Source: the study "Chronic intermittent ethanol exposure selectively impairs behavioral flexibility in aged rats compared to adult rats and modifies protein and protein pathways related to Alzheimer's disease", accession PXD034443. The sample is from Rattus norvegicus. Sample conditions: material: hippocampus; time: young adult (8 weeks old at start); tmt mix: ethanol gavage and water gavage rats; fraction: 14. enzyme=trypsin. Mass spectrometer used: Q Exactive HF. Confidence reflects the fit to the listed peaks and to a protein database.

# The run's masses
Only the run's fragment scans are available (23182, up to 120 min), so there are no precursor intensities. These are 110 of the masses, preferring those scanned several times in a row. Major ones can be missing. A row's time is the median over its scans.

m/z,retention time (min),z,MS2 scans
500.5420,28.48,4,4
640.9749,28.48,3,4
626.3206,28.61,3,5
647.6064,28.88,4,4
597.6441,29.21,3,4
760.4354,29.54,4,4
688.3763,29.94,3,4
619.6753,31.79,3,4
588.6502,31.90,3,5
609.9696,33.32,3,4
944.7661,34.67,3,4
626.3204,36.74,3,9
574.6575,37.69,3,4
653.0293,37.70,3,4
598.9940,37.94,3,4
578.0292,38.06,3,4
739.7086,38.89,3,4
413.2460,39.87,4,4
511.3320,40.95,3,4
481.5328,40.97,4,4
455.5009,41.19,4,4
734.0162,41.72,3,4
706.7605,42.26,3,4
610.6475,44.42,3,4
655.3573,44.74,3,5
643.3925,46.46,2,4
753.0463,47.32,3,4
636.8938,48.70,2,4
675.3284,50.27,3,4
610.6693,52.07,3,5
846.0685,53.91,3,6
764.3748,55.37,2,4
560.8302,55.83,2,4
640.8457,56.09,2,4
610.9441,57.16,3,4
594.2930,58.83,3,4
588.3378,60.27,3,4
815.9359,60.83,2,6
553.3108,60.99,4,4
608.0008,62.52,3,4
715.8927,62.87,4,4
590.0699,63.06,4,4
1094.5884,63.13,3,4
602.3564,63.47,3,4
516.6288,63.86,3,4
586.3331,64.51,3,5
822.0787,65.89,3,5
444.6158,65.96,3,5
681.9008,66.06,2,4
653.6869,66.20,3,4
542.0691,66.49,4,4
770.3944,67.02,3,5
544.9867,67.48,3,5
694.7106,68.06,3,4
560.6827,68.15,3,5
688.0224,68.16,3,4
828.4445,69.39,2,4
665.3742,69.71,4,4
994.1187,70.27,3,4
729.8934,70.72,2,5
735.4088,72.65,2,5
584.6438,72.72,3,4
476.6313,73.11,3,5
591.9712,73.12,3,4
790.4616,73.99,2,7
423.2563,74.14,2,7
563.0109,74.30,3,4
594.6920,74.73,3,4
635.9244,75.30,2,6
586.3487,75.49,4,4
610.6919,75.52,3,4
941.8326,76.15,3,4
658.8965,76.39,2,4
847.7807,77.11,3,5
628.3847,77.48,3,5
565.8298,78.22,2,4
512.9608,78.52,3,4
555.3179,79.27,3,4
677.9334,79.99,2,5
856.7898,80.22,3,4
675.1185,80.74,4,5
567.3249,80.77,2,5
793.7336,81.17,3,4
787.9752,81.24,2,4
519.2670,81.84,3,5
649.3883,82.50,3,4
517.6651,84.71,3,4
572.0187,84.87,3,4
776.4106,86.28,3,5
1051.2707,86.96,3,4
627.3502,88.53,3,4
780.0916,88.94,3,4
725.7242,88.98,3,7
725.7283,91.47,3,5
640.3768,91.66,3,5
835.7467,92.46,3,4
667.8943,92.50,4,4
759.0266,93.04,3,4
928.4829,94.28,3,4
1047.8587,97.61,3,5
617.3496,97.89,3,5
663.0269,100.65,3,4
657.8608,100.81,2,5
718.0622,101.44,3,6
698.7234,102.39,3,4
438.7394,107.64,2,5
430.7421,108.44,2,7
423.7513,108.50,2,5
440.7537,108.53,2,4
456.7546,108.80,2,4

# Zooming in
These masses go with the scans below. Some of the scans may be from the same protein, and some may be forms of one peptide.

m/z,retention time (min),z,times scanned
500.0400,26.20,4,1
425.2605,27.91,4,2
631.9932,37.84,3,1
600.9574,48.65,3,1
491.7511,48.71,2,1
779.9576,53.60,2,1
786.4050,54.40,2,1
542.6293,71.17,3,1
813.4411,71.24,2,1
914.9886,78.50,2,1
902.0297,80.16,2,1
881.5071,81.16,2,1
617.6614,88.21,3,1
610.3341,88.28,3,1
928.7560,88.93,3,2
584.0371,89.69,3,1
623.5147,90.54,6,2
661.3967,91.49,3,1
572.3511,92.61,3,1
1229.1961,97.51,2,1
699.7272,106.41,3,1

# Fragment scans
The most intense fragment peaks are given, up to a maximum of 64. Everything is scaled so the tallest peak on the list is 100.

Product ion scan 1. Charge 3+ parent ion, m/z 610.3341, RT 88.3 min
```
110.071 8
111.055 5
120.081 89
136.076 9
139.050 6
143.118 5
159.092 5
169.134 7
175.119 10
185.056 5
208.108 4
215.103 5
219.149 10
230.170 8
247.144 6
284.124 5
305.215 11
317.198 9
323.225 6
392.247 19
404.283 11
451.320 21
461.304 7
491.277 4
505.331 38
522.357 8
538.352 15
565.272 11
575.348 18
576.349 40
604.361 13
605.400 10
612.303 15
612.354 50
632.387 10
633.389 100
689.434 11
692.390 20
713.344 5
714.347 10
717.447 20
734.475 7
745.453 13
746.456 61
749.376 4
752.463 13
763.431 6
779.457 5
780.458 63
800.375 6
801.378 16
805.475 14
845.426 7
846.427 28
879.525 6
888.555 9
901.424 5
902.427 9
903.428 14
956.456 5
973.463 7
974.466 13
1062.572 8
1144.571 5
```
Peptide call: (tmtpro)-VGNLGLATSFFNER
Match probability: 90%
From: RNA helicase (Ddx3y, A0A8I6A7A4)
Assigned peaks: imm. F (120.081), y1 (175.119), intact tag (305.215), b1 (404.283), b2 (461.304), y4 (565.272), b3 (575.348), b5 (745.453)

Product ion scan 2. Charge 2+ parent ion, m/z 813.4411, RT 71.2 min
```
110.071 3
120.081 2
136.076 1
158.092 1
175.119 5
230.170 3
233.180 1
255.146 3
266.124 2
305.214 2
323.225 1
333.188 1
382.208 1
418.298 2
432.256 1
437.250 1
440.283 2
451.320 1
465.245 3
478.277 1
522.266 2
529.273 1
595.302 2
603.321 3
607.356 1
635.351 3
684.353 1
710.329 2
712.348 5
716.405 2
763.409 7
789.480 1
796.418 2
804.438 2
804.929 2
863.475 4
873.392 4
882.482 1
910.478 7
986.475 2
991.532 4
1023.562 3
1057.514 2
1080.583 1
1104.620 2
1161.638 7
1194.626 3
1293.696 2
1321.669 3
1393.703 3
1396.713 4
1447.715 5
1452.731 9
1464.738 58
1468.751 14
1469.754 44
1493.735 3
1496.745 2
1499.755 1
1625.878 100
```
Peptide call: (tmtpro)-C(cam)GLQFLGNVASR
Match probability: 99%
From: Ataxin-10 (Atxn10, Q9ER24)
Assigned peaks: imm. F (120.081), y1-17 (158.092), y1 (175.119), intact tag (305.214), y3 (333.188), y4 (432.256), a1 (437.250), b1 (465.245), b2 (522.266), y5-17 (529.273), y6 (603.321), a3 (607.356), b3 (635.351), y7 (716.405), b4 (763.409), precursor-18^2 (804.438), precursor-17^2 (804.929), y8 (863.475), a5 (882.482), b5 (910.478), y9 (991.532), b6 (1023.562), b7 (1080.583), y10 (1104.620), y11 (1161.638), b8 (1194.626), b9 (1293.696), precursor (1625.878)

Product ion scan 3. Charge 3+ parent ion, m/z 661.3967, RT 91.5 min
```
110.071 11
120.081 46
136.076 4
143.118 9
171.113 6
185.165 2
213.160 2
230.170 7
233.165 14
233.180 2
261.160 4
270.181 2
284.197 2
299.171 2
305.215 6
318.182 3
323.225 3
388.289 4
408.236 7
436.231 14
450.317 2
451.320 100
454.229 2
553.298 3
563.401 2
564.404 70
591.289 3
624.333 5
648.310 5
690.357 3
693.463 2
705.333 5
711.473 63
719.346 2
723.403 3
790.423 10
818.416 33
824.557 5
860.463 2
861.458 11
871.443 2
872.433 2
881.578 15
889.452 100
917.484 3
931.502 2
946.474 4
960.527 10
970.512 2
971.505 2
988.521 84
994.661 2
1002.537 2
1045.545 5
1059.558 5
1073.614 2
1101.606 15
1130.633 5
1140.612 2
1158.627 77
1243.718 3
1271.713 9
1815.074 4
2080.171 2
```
Peptide call: AVQHPDGLAVLGIFLK(tmtpro)
Match probability: 99%
From: Carbonic anhydrase 2 (Ca2, P27139)
Assigned peaks: imm. H (110.071), imm. F (120.081), a2 (143.118), b2 (171.113), internal-VL-28 (185.165), internal-VL (213.160), internal-IF-28 (233.165), internal-IF (261.160), internal-VLG (270.181), internal-LAV (284.197), b3 (299.171), intact tag (305.215), internal-GIF (318.182), a4 (408.236), b4 (436.231), y1 (451.320), internal-PDGLA (454.229), internal-PDGLAV (553.298), y2 (564.404), b6 (648.310), y3-18 (693.463), b7 (705.333), y3 (711.473), a8 (790.423), b8 (818.416), y4 (824.557), a9 (861.458), b9-18 (871.443), b9-17 (872.433), y5 (881.578), b9 (889.452), a10 (960.527), b10-18 (970.512), b10 (988.521), y6 (994.661), a11 (1073.614), b11 (1101.606), a12 (1130.633), b12-18 (1140.612), b12 (1158.627), a13 (1243.718), b13 (1271.713)

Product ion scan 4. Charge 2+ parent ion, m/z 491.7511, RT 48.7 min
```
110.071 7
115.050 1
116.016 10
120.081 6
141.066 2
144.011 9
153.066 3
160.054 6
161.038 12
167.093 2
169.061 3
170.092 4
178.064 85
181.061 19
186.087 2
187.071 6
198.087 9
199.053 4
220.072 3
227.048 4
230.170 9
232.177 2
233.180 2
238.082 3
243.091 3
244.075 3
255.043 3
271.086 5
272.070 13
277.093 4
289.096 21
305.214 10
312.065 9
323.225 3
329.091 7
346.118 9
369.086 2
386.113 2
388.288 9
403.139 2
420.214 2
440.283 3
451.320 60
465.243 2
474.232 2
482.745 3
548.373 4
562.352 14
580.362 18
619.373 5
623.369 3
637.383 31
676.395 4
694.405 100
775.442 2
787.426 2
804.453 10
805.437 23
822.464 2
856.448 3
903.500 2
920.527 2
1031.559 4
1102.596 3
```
Peptide call: C(cam)GAGGEK(tmtpro)
Match probability: 70%
Other contenders: GC(cam)AGGEK(tmtpro), probability 5%
Assigned peaks for the leading candidate: internal-GG (115.050), internal-GE-18 (169.061), internal-GAG (186.087), internal-GE (187.071), b3-18 (271.086), b3 (289.096), intact tag (305.214), b4 (346.118), b5 (403.139), y1 (451.320), precursor-18^2 (482.745), y2-18 (562.352), y2 (580.362), y3-18 (619.373), y3 (637.383), y4-18 (676.395), y4 (694.405), y6-18 (804.453), y6-17 (805.437), y6 (822.464)

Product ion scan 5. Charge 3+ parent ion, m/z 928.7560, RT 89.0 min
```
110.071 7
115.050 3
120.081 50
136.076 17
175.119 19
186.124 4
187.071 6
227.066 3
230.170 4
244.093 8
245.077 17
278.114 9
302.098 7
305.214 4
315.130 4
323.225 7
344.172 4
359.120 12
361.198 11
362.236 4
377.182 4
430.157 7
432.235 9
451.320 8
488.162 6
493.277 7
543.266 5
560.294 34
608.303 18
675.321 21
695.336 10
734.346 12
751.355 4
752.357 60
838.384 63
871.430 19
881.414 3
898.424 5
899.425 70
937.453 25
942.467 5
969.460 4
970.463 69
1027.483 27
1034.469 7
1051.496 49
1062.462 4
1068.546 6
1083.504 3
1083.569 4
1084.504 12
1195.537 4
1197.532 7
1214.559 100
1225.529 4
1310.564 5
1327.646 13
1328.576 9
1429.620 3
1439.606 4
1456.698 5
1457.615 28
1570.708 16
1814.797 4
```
Peptide call: (tmtpro)-GMDSGFAGGEDEIYNVYDQAWR
Match probability: 99%
From: SNW domain-containing protein 1 (Snw1, D4A8G7)
Assigned peaks: internal-GG (115.050), imm. F (120.081), imm. Y (136.076), y1 (175.119), internal-GE (187.071), internal-ED-18 (227.066), internal-DQ (244.093), internal-ED (245.077), internal-YN (278.114), internal-GED (302.098), intact tag (305.214), internal-DQA (315.130), y2-17 (344.172), internal-GGED (359.120), y2 (361.198), b1 (362.236), internal-YNV (377.182), y3 (432.235), b2 (493.277), y4-17 (543.266), y4 (560.294), b3 (608.303), y5 (675.321), b4 (695.336), b5-18 (734.346), b5 (752.357), y6 (838.384), a6 (871.430), b6-18 (881.414), b6 (899.425), y7 (937.453), a7 (942.467), b7 (970.463), b8 (1027.483), y8-17 (1034.469), y8 (1051.496), b9 (1084.504), b10-18 (1195.537), y9-17 (1197.532), y9 (1214.559), b11-18 (1310.564), y10 (1327.646), b11 (1328.576), a12 (1429.620), b12-18 (1439.606), y11 (1456.698), b12 (1457.615), b13 (1570.708), y15 (1814.797)

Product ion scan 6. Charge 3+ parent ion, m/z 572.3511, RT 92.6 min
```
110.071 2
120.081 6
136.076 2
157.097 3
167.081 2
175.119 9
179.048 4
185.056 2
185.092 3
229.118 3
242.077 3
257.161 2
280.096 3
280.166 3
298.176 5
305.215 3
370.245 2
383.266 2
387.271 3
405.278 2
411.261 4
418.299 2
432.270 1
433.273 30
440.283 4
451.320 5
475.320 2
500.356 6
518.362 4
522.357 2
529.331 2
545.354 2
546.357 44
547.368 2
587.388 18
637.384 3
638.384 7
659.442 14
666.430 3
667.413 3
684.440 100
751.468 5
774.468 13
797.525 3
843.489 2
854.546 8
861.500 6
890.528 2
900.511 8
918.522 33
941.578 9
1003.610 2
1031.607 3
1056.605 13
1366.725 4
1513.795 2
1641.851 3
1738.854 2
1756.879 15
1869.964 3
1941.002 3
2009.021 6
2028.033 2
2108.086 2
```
Peptide call: (tmtpro)-QLLDSGLPSLLVR
Match probability: 99%
From: Dual E2 ubiquitin-conjugating enzyme/E3 ubiquitin-protein ligase BIRC6 (Birc6, A0A0G2JZ53)
Assigned peaks: internal-PS-28 (157.097), internal-PS-18 (167.081), y1 (175.119), internal-PS (185.092), internal-LD (229.118), y2-17 (257.161), internal-LPS-18 (280.166), internal-LPS (298.176), intact tag (305.215), y3-17 (370.245), y3 (387.271), a1 (405.278), internal-LPSL (411.261), b1 (433.273), y4 (500.356), a2 (518.362), b2-17 (529.331), b2 (546.357), y5 (587.388), b3 (659.442), y6-18 (666.430), y6-17 (667.413), y6 (684.440), b4 (774.468), y7 (797.525), b5-18 (843.489), y8 (854.546), b5 (861.500), a6 (890.528), b6-18 (900.511), b6 (918.522), y9 (941.578), a7 (1003.610), b7 (1031.607), y10 (1056.605)

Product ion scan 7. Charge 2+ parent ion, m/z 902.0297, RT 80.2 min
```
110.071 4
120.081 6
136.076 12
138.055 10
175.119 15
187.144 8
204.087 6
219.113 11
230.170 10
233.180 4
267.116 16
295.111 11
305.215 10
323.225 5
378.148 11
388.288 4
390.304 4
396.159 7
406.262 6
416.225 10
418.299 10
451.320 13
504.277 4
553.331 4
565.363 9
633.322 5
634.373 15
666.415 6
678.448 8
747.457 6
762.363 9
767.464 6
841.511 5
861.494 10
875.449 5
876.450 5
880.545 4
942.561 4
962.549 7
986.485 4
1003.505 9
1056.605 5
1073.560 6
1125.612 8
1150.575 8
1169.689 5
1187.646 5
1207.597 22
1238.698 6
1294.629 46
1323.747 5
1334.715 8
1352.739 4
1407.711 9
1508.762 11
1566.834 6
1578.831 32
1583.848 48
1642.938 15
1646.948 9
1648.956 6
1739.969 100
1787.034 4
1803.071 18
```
Peptide call: (tmtpro)-LTDLNTYLNK(tmtpro)
Match probability: 99%
From: PRKCA-binding protein (Pick1, Q9EP80)
Assigned peaks: imm. Y (136.076), intact tag (305.215), a1 (390.304), b1 (418.299), y1 (451.320), y2 (565.363), b3 (634.373), y3 (678.448), b4 (747.457), y4 (841.511), b5 (861.494), y5 (942.561), b6 (962.549), y6 (1056.605), b7 (1125.612), y7 (1169.689), b8 (1238.698), b9 (1352.739)

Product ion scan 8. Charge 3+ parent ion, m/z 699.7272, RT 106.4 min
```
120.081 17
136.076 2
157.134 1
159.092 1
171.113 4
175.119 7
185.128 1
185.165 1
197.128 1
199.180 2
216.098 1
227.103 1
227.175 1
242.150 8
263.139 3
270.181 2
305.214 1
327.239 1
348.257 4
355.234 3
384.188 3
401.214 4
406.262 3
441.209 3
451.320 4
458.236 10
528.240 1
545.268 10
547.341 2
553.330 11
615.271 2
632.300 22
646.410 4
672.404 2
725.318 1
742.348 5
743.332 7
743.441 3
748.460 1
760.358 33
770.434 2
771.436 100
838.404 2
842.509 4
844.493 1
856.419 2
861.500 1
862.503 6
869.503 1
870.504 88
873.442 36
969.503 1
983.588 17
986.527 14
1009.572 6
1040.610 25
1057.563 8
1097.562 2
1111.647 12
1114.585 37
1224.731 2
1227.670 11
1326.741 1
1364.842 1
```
Peptide call: (tmtpro)-TFFAVIGALLQSSGPER
Match probability: 99%
From: Large ribosomal subunit protein mL44 (Mrpl44, A6JW80)
Assigned peaks: imm. F (120.081), internal-AL-28 (157.134), internal-AV (171.113), y1 (175.119), internal-AL (185.128), internal-LL-28 (199.180), internal-QS (216.098), internal-PE (227.103), internal-LL (227.175), internal-LQ (242.150), internal-VIG (270.181), intact tag (305.214), internal-LLQ (355.234), y3-17 (384.188), y3 (401.214), b1 (406.262), y4-17 (441.209), y4 (458.236), y5-17 (528.240), y5 (545.268), b2 (553.330), y6-17 (615.271), y6 (632.300), a3 (672.404), y7-18 (742.348), y7-17 (743.332), a4 (743.441), y7 (760.358), b4 (771.436), a5 (842.509), y8-17 (856.419), b5 (870.504), y8 (873.442), y9-17 (969.503), b6 (983.588), y9 (986.527), b7 (1040.610), y10 (1057.563), y11-17 (1097.562), b8 (1111.647), y11 (1114.585), b9 (1224.731), y12 (1227.670), y13 (1326.741)

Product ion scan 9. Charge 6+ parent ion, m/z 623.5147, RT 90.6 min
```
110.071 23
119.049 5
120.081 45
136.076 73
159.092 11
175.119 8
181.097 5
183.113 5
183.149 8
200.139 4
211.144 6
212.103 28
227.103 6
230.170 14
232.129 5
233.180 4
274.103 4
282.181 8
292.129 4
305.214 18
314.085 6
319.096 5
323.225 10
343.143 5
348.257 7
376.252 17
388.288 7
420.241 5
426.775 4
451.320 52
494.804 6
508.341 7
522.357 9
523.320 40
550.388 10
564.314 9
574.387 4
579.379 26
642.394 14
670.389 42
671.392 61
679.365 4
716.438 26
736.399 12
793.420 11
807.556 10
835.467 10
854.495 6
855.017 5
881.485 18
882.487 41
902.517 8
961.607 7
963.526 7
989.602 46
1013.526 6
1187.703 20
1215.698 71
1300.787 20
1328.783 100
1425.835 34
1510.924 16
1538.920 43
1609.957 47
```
Peptide call: (tmtpro)-DK(tmtpro)HPELPLAVYQVSGEFAMLWHGAK(tmtpro)
Match probability: 99%
From: Delta-aminolevulinic acid dehydratase (Alad, P06214)
Assigned peaks: imm. H (110.071), imm. F (120.081), imm. Y (136.076), imm. W (159.092), internal-LP-28 (183.149), internal-LP (211.144), internal-PE (227.103), internal-SGE (274.103), internal-PLA (282.181), internal-YQ (292.129), intact tag (305.214), b1 (420.241), b2^2 (426.775), y1 (451.320), y2 (522.357), y3 (579.379), y4 (716.438), b10^2 (855.017), y5 (902.517), a3 (961.607), b3 (989.602), a5 (1187.703), b5 (1215.698), a6 (1300.787), b6 (1328.783), b7 (1425.835), a8 (1510.924), b8 (1538.920), b9 (1609.957)

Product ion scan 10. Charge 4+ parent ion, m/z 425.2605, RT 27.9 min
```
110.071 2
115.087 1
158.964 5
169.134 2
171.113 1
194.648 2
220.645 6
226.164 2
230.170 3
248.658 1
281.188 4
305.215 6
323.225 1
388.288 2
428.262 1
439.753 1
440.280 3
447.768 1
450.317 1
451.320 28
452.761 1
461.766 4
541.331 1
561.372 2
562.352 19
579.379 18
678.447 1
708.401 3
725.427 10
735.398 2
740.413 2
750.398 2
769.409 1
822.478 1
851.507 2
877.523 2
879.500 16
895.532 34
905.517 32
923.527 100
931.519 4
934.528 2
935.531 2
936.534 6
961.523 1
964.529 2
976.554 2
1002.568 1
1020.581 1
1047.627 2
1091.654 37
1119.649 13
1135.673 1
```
Peptide call: (tmtpro)-YTRPTPVQK(tmtpro)
Match probability: 99%
From: RNA helicase (Ddx3y, A0A8I6A7A4)
Assigned peaks: y1^2 (226.164), intact tag (305.215), a1 (440.280), y1 (451.320), a2 (541.331), y2-18 (561.372), y2-17 (562.352), y2 (579.379), y3 (678.447), b3-17 (708.401), b3 (725.427), b4 (822.478), a5 (895.532), b5-18 (905.517), b5 (923.527), b6-18 (1002.568), b6 (1020.581), a7 (1091.654), b7 (1119.649)

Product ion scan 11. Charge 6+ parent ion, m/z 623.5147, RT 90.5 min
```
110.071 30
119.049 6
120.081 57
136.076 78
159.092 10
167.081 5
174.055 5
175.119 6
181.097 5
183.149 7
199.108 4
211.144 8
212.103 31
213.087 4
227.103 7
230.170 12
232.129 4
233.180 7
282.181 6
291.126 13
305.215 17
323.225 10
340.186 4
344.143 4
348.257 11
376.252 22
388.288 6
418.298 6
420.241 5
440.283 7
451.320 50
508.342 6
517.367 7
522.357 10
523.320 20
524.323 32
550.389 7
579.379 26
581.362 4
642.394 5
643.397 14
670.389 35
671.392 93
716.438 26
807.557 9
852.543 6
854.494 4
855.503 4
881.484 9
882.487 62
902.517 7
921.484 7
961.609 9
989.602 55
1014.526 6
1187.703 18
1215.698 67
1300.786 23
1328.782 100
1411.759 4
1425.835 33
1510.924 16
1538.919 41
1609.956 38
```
The same precursor as scan 9 and at about the same time. Shared peaks include scan 9's b7, b8, b9, y1, y2, y3, y4 and y5.
Peptide call: (tmtpro)-DK(tmtpro)HPELPLAVYQVSGEFAMLWHGAK(tmtpro)
Match probability: 99%
From: Delta-aminolevulinic acid dehydratase (Alad, P06214)
Assigned peaks: imm. H (110.071), imm. F (120.081), imm. Y (136.076), imm. W (159.092), internal-LP-28 (183.149), internal-PE-28 (199.108), internal-LP (211.144), internal-PE (227.103), internal-PLA (282.181), intact tag (305.215), internal-PEL (340.186), b1 (420.241), y1 (451.320), y2 (522.357), y3 (579.379), y4 (716.438), b2 (852.543), y5 (902.517), a3 (961.609), b3 (989.602), y15^2 (1014.526), a5 (1187.703), b5 (1215.698), a6 (1300.786), b6 (1328.782), b7 (1425.835), a8 (1510.924), b8 (1538.919), b9 (1609.956)

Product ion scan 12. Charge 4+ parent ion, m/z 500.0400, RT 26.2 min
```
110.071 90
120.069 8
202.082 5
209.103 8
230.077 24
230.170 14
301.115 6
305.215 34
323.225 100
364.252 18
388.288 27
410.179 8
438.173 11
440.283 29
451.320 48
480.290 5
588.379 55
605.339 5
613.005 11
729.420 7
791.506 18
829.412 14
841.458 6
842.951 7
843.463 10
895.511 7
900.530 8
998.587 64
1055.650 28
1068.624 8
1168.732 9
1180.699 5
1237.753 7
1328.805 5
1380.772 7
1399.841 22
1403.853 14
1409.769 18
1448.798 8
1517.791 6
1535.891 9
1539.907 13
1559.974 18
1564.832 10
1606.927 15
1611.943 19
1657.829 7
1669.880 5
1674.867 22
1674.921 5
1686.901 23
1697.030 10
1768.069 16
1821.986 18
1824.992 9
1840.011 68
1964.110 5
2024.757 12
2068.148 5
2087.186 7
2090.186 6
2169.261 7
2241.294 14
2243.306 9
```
Peptide call: no peptide assigned

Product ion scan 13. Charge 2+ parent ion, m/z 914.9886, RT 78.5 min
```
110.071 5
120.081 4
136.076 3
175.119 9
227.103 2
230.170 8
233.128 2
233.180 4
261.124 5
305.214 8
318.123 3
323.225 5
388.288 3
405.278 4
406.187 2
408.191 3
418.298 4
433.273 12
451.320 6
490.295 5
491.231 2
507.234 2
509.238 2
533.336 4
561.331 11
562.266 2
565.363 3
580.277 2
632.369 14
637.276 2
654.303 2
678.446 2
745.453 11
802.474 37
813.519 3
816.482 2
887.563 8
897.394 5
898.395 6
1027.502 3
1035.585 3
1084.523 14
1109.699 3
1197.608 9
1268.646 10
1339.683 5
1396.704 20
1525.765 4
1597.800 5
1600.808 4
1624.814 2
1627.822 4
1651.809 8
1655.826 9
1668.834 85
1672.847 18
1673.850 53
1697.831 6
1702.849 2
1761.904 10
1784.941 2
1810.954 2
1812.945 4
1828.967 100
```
Peptide call: (tmtpro)-QGAALGIPYFTAC(cam)R
Match probability: 99%
From: Quinone oxidoreductase (Cryz, Q6AYT0)
Assigned peaks: imm. F (120.081), imm. Y (136.076), y1 (175.119), intact tag (305.214), y2-17 (318.123), a1 (405.278), y3 (406.187), internal-PYF (408.191), b1 (433.273), b2 (490.295), y4 (507.234), internal-PYFT (509.238), a3 (533.336), b3 (561.331), internal-PYFTA (580.277), b4 (632.369), y5-17 (637.276), y5 (654.303), b5 (745.453), b6 (802.474), y7-17 (897.394), y8 (1027.502), y9 (1084.523), y10 (1197.608), y11 (1268.646), y12 (1339.683), y13 (1396.704), precursor (1828.967)

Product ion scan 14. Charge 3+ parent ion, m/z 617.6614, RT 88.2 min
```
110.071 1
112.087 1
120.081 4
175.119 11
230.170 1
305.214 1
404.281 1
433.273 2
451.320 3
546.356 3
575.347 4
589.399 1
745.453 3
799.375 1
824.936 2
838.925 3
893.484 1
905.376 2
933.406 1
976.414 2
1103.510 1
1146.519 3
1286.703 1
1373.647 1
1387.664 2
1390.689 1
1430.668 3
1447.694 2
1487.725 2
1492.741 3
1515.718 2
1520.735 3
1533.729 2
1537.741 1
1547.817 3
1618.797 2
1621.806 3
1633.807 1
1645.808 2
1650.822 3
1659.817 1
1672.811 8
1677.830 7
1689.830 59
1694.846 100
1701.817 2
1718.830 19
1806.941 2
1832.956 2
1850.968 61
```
Peptide call: no reliable match

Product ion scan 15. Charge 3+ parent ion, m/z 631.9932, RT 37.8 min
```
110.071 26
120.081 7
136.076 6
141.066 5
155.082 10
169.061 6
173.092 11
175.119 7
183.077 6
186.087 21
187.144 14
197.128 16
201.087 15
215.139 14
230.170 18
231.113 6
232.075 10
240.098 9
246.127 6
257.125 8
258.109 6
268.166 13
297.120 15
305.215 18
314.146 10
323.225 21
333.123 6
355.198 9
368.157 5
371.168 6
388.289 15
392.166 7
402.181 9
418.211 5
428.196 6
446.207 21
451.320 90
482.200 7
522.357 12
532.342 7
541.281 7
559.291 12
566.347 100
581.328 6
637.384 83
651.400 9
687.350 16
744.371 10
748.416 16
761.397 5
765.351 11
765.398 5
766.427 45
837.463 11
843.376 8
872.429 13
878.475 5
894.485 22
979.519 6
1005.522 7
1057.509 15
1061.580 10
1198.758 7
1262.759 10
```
Peptide call: LTAC(cam)LQGQQGAEADK(tmtpro)
Match probability: 99%
From: Rho GTPase-activating protein 44 (Arhgap44, F1LQX4)
Assigned peaks: internal-TA-18 (155.082), internal-TA (173.092), internal-AE-18 (183.077), internal-QG (186.087), a2 (187.144), b2-18 (197.128), internal-AE (201.087), b2 (215.139), internal-AC(cam) (232.075), internal-GAE-18 (240.098), internal-QQ (257.125), internal-GAE (258.109), b3-18 (268.166), intact tag (305.215), internal-QGQ (314.146), internal-TAC(cam) (333.123), internal-GQQG (371.168), internal-C(cam)LQ (402.181), a4 (418.211), b4-18 (428.196), b4 (446.207), y1 (451.320), b5-18 (541.281), b5 (559.291), y2 (566.347), y3 (637.384), b6 (687.350), b7 (744.371), y4-18 (748.416), y4 (766.427), y5 (837.463), b8 (872.429), y6 (894.485), y7-17 (1005.522), b10 (1057.509)

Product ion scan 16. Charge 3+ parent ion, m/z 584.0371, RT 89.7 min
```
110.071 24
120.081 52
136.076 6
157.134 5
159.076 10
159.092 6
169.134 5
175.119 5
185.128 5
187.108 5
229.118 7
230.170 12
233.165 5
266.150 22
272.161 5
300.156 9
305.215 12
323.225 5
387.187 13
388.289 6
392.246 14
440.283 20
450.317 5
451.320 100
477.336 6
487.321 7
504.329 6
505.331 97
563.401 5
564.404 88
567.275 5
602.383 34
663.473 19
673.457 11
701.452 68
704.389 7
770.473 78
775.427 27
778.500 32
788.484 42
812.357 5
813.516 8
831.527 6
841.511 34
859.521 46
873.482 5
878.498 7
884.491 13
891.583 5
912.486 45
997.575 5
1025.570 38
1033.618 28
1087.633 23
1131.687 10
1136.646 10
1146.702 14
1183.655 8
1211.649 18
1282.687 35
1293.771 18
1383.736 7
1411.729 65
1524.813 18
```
Peptide call: (tmtpro)-SLPVSALDVLK(tmtpro)
Match probability: 99%
From: 5-taurinomethyluridine-[tRNA] synthase subunit MTO1, mitochondrial (Mto1, A6I1J8)
Assigned peaks: internal-AL-28 (157.134), internal-SA (159.076), internal-AL (185.128), internal-VS (187.108), internal-LD (229.118), internal-SAL (272.161), internal-ALD (300.156), intact tag (305.215), internal-SALD (387.187), b1 (392.246), y1 (451.320), a2 (477.336), b2-18 (487.321), b2 (505.331), y2 (564.404), b3 (602.383), y3 (663.473), a4 (673.457), b4 (701.452), b5-18 (770.473), y4 (778.500), b5 (788.484), a6 (831.527), b6-18 (841.511), b6 (859.521), y5 (891.583), b8 (1087.633), y8-17 (1131.687)

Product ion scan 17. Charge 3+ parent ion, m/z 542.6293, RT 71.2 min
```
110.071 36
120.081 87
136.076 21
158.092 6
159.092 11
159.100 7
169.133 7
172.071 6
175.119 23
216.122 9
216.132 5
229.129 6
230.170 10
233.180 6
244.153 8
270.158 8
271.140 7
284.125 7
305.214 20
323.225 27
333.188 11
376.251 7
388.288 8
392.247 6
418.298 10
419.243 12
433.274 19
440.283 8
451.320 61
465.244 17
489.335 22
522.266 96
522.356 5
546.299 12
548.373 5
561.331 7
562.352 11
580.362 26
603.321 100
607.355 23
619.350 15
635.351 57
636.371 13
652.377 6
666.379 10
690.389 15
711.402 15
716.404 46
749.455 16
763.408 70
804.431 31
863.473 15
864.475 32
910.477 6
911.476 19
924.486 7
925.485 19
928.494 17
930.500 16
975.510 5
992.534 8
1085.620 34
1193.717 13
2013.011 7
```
Same neutral mass as scan 2, at another charge and at about the same time. Shared peaks include scan 2's b3, b4, b5, y1, y3, y6, y7 and y8.
Peptide call: (tmtpro)-C(cam)GLQFLGNVASR
Match probability: 99%
From: Ataxin-10 (Atxn10, Q9ER24)
Assigned peaks: imm. F (120.081), y1-17 (158.092), internal-GN (172.071), y1 (175.119), internal-GNV (271.140), intact tag (305.214), y3 (333.188), b1 (465.244), b2 (522.266), y5 (546.299), y6 (603.321), a3 (607.355), b3 (635.351), y7 (716.404), b4 (763.408), y8 (863.473), b5 (910.477)

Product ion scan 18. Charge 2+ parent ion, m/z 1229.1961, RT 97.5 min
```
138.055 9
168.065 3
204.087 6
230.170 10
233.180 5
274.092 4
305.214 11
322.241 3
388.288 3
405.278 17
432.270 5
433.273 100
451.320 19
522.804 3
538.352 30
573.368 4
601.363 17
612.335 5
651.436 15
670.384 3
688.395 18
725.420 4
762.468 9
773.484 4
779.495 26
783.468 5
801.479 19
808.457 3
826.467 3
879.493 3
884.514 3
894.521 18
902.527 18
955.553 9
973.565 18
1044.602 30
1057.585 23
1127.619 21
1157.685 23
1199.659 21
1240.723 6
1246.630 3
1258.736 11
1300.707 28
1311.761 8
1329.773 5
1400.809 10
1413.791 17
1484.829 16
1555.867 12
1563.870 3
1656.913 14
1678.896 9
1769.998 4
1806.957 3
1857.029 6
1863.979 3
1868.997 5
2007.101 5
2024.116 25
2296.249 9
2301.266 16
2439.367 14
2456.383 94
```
Peptide call: (tmtpro)-QPASLTAALTAAYDQLSK(tmtpro)
Match probability: 99%
From: Microtubule-associated protein (Map4, A0A8I5ZRQ1)
Assigned peaks: intact tag (305.214), a1 (405.278), b1 (433.273), y1 (451.320), y2 (538.352), a3 (573.368), b3 (601.363), y3 (651.436), b4-18 (670.384), b4 (688.395), y4-17 (762.468), a5 (773.484), y4 (779.495), b5-18 (783.468), b5 (801.479), b6-18 (884.514), y5 (894.521), b6 (902.527), b7-18 (955.553), b7 (973.565), b8 (1044.602), y6 (1057.585), b9 (1157.685), y8 (1199.659), b10-18 (1240.723), b10 (1258.736), y9 (1300.707), b11-18 (1311.761), b11 (1329.773), b12 (1400.809), y10 (1413.791), y11 (1484.829), y12 (1555.867), b13 (1563.870), y13 (1656.913), b14 (1678.896), y14 (1769.998), b15 (1806.957), y15 (1857.029)

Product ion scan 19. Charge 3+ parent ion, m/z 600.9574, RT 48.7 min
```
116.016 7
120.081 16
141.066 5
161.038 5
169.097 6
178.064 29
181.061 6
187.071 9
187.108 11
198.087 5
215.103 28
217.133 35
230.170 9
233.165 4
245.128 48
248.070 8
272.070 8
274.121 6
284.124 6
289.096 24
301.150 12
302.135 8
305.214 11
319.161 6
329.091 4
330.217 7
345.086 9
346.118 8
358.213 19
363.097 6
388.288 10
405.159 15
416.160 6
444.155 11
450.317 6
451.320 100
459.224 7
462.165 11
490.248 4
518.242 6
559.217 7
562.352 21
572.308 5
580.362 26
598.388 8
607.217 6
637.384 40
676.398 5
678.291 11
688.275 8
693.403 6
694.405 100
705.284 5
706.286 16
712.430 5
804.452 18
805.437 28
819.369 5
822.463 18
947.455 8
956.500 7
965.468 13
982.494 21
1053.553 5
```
Peptide call: VDSC(cam)PFIC(cam)QGGEK(tmtpro)
Match probability: 99%
From: Microtubule-associated protein (Map4, A0A8I5ZRQ1)
Assigned peaks: imm. F (120.081), internal-GE (187.071), a2 (187.108), b2 (215.103), internal-PF-28 (217.133), internal-PF (245.128), internal-SC(cam) (248.070), internal-IC(cam) (274.121), b3-18 (284.124), internal-C(cam)Q (289.096), b3 (302.135), intact tag (305.214), internal-DSC(cam)-18 (345.086), internal-C(cam)QG (346.118), internal-PFI (358.213), internal-DSC(cam) (363.097), internal-C(cam)PF (405.159), b4-18 (444.155), y1 (451.320), b4 (462.165), internal-C(cam)PFI (518.242), b5 (559.217), y2-18 (562.352), y2 (580.362), y3 (637.384), y4-18 (676.398), a6 (678.291), b6-18 (688.275), y4 (694.405), b6 (706.286), y5-18 (804.452), y5-17 (805.437), b7 (819.369), y5 (822.463), y6-17 (965.468), y6 (982.494)

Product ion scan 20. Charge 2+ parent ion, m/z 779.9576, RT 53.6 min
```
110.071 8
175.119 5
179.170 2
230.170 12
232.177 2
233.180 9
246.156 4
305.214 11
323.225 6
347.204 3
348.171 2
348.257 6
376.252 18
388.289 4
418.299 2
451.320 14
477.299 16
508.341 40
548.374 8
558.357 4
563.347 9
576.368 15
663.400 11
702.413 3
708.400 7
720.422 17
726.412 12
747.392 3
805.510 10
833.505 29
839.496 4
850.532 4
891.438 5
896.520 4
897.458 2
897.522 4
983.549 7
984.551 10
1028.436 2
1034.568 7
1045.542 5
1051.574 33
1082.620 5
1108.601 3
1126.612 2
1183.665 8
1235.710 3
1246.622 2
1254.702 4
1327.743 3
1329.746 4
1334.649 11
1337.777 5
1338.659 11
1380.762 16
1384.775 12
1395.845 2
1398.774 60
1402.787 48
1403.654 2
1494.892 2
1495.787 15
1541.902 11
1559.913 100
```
Peptide call: (tmtpro)-ATVSGLW(diox)GK(tmtpro)
Match probability: 90%
From: Hemoglobin subunit beta-2 (P11517) (or a close relative)
Assigned peaks: intact tag (305.214), a1 (348.257), b1 (376.252), y1 (451.320), b2 (477.299), y2 (508.341), a3 (548.374), b3-18 (558.357), b3 (576.368), b4 (663.400), b5-18 (702.413), y3-18 (708.400), b5 (720.422), y3 (726.412), a6 (805.510), b6 (833.505), y4 (839.496), y5 (896.520), y5 iso1 (897.522), y6 (983.549), b7 (1051.574), y7 (1082.620), b8 (1108.601), y8 (1183.665)

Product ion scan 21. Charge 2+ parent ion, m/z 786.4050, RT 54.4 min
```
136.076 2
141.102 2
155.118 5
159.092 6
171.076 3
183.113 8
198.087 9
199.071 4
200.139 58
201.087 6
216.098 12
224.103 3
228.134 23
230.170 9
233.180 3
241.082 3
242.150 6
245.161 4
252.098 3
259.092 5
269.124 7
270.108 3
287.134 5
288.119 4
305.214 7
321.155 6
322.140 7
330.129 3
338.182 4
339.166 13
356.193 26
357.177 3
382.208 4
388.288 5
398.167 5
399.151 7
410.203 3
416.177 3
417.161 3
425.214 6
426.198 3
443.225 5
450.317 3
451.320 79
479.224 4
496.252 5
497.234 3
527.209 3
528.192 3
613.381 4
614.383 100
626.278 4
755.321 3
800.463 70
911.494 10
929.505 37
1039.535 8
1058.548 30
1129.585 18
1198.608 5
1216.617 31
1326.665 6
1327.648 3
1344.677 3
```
Peptide call: no reliable match

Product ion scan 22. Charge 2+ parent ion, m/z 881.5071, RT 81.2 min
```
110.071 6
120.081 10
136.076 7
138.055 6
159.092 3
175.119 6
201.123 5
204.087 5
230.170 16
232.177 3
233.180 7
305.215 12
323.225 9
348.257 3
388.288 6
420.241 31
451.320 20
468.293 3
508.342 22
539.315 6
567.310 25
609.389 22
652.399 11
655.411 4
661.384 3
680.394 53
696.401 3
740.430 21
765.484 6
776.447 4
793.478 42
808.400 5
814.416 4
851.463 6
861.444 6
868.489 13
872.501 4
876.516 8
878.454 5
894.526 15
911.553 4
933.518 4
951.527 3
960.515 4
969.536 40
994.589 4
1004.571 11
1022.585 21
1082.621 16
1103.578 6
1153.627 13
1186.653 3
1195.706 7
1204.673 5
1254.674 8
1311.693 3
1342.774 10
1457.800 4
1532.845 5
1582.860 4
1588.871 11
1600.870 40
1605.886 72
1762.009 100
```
Peptide call: (tmtpro)-DFLITQMTGK(tmtpro)
Match probability: 99%
From: Large ribosomal subunit protein mL44 (Mrpl44, A6JW80)
Assigned peaks: imm. F (120.081), intact tag (305.215), b1 (420.241), y1 (451.320), y2 (508.342), a2 (539.315), b2 (567.310), y3 (609.389), a3 (652.399), b3 (680.394), y4 (740.430), a4 (765.484), b4 (793.478), y5-17 (851.463), y5 (868.489), precursor-18^2 (872.501), b5-18 (876.516), b5 (894.526), y6-18 (951.527), y6 (969.536), a6 (994.589), b6-18 (1004.571), b6 (1022.585), y7 (1082.621), b7 (1153.627), y8 (1195.706), b8 (1254.674), b9 (1311.693), y9 (1342.774), precursor (1762.009)

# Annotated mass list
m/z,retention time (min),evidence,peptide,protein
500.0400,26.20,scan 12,unassigned,-
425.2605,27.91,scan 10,(tmtpro)-YTRPTPVQK(tmtpro),Ddx3y
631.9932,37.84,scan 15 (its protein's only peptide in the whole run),LTAC(cam)LQGQQGAEADK(tmtpro),Arhgap44 (rests on one peptide)
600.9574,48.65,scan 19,VDSC(cam)PFIC(cam)QGGEK(tmtpro),Map4
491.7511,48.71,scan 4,C(cam)GAGGEK(tmtpro) (uncertain),-
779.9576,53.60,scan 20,(tmtpro)-ATVSGLW(diox)GK(tmtpro),Hemoglobin subunit beta-2 (P11517) (or a close relative)
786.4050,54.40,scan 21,unassigned,-
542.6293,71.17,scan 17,(tmtpro)-C(cam)GLQFLGNVASR,Atxn10
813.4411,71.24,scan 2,(tmtpro)-C(cam)GLQFLGNVASR,Atxn10
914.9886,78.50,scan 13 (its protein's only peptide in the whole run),(tmtpro)-QGAALGIPYFTAC(cam)R,Cryz (rests on one peptide)
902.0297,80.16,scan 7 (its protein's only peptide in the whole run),(tmtpro)-LTDLNTYLNK(tmtpro),Pick1 (rests on one peptide)
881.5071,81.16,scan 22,(tmtpro)-DFLITQMTGK(tmtpro),Mrpl44
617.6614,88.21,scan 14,unassigned,-
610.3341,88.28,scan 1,(tmtpro)-VGNLGLATSFFNER,Ddx3y
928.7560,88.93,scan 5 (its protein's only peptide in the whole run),(tmtpro)-GMDSGFAGGEDEIYNVYDQAWR,Snw1 (rests on one peptide)
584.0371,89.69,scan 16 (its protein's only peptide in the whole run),(tmtpro)-SLPVSALDVLK(tmtpro),Mto1 (rests on one peptide)
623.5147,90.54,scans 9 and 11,(tmtpro)-DK(tmtpro)HPELPLAVYQVSGEFAMLWHGAK(tmtpro),Alad
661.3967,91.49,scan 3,AVQHPDGLAVLGIFLK(tmtpro),Ca2
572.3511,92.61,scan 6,(tmtpro)-QLLDSGLPSLLVR,Birc6
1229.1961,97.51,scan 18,(tmtpro)-QPASLTAALTAAYDQLSK(tmtpro),Map4
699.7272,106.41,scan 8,(tmtpro)-TFFAVIGALLQSSGPER,Mrpl44

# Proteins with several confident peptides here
- Scans 1 and 10: 2 peptides of RNA helicase (Ddx3y, A0A8I6A7A4). These scans cover residues 193-201 and 551-564 of its 674 residues.
- Scans 8 and 22: 2 peptides of Large ribosomal subunit protein mL44 (Mrpl44, A6JW80). These scans cover residues 194-210 and 217-226 of its 332 residues.
- Scans 18 and 19: 2 peptides of Microtubule-associated protein (Map4, A0A8I5ZRQ1). These scans cover residues 7-24 and 448-460 of its 904 residues.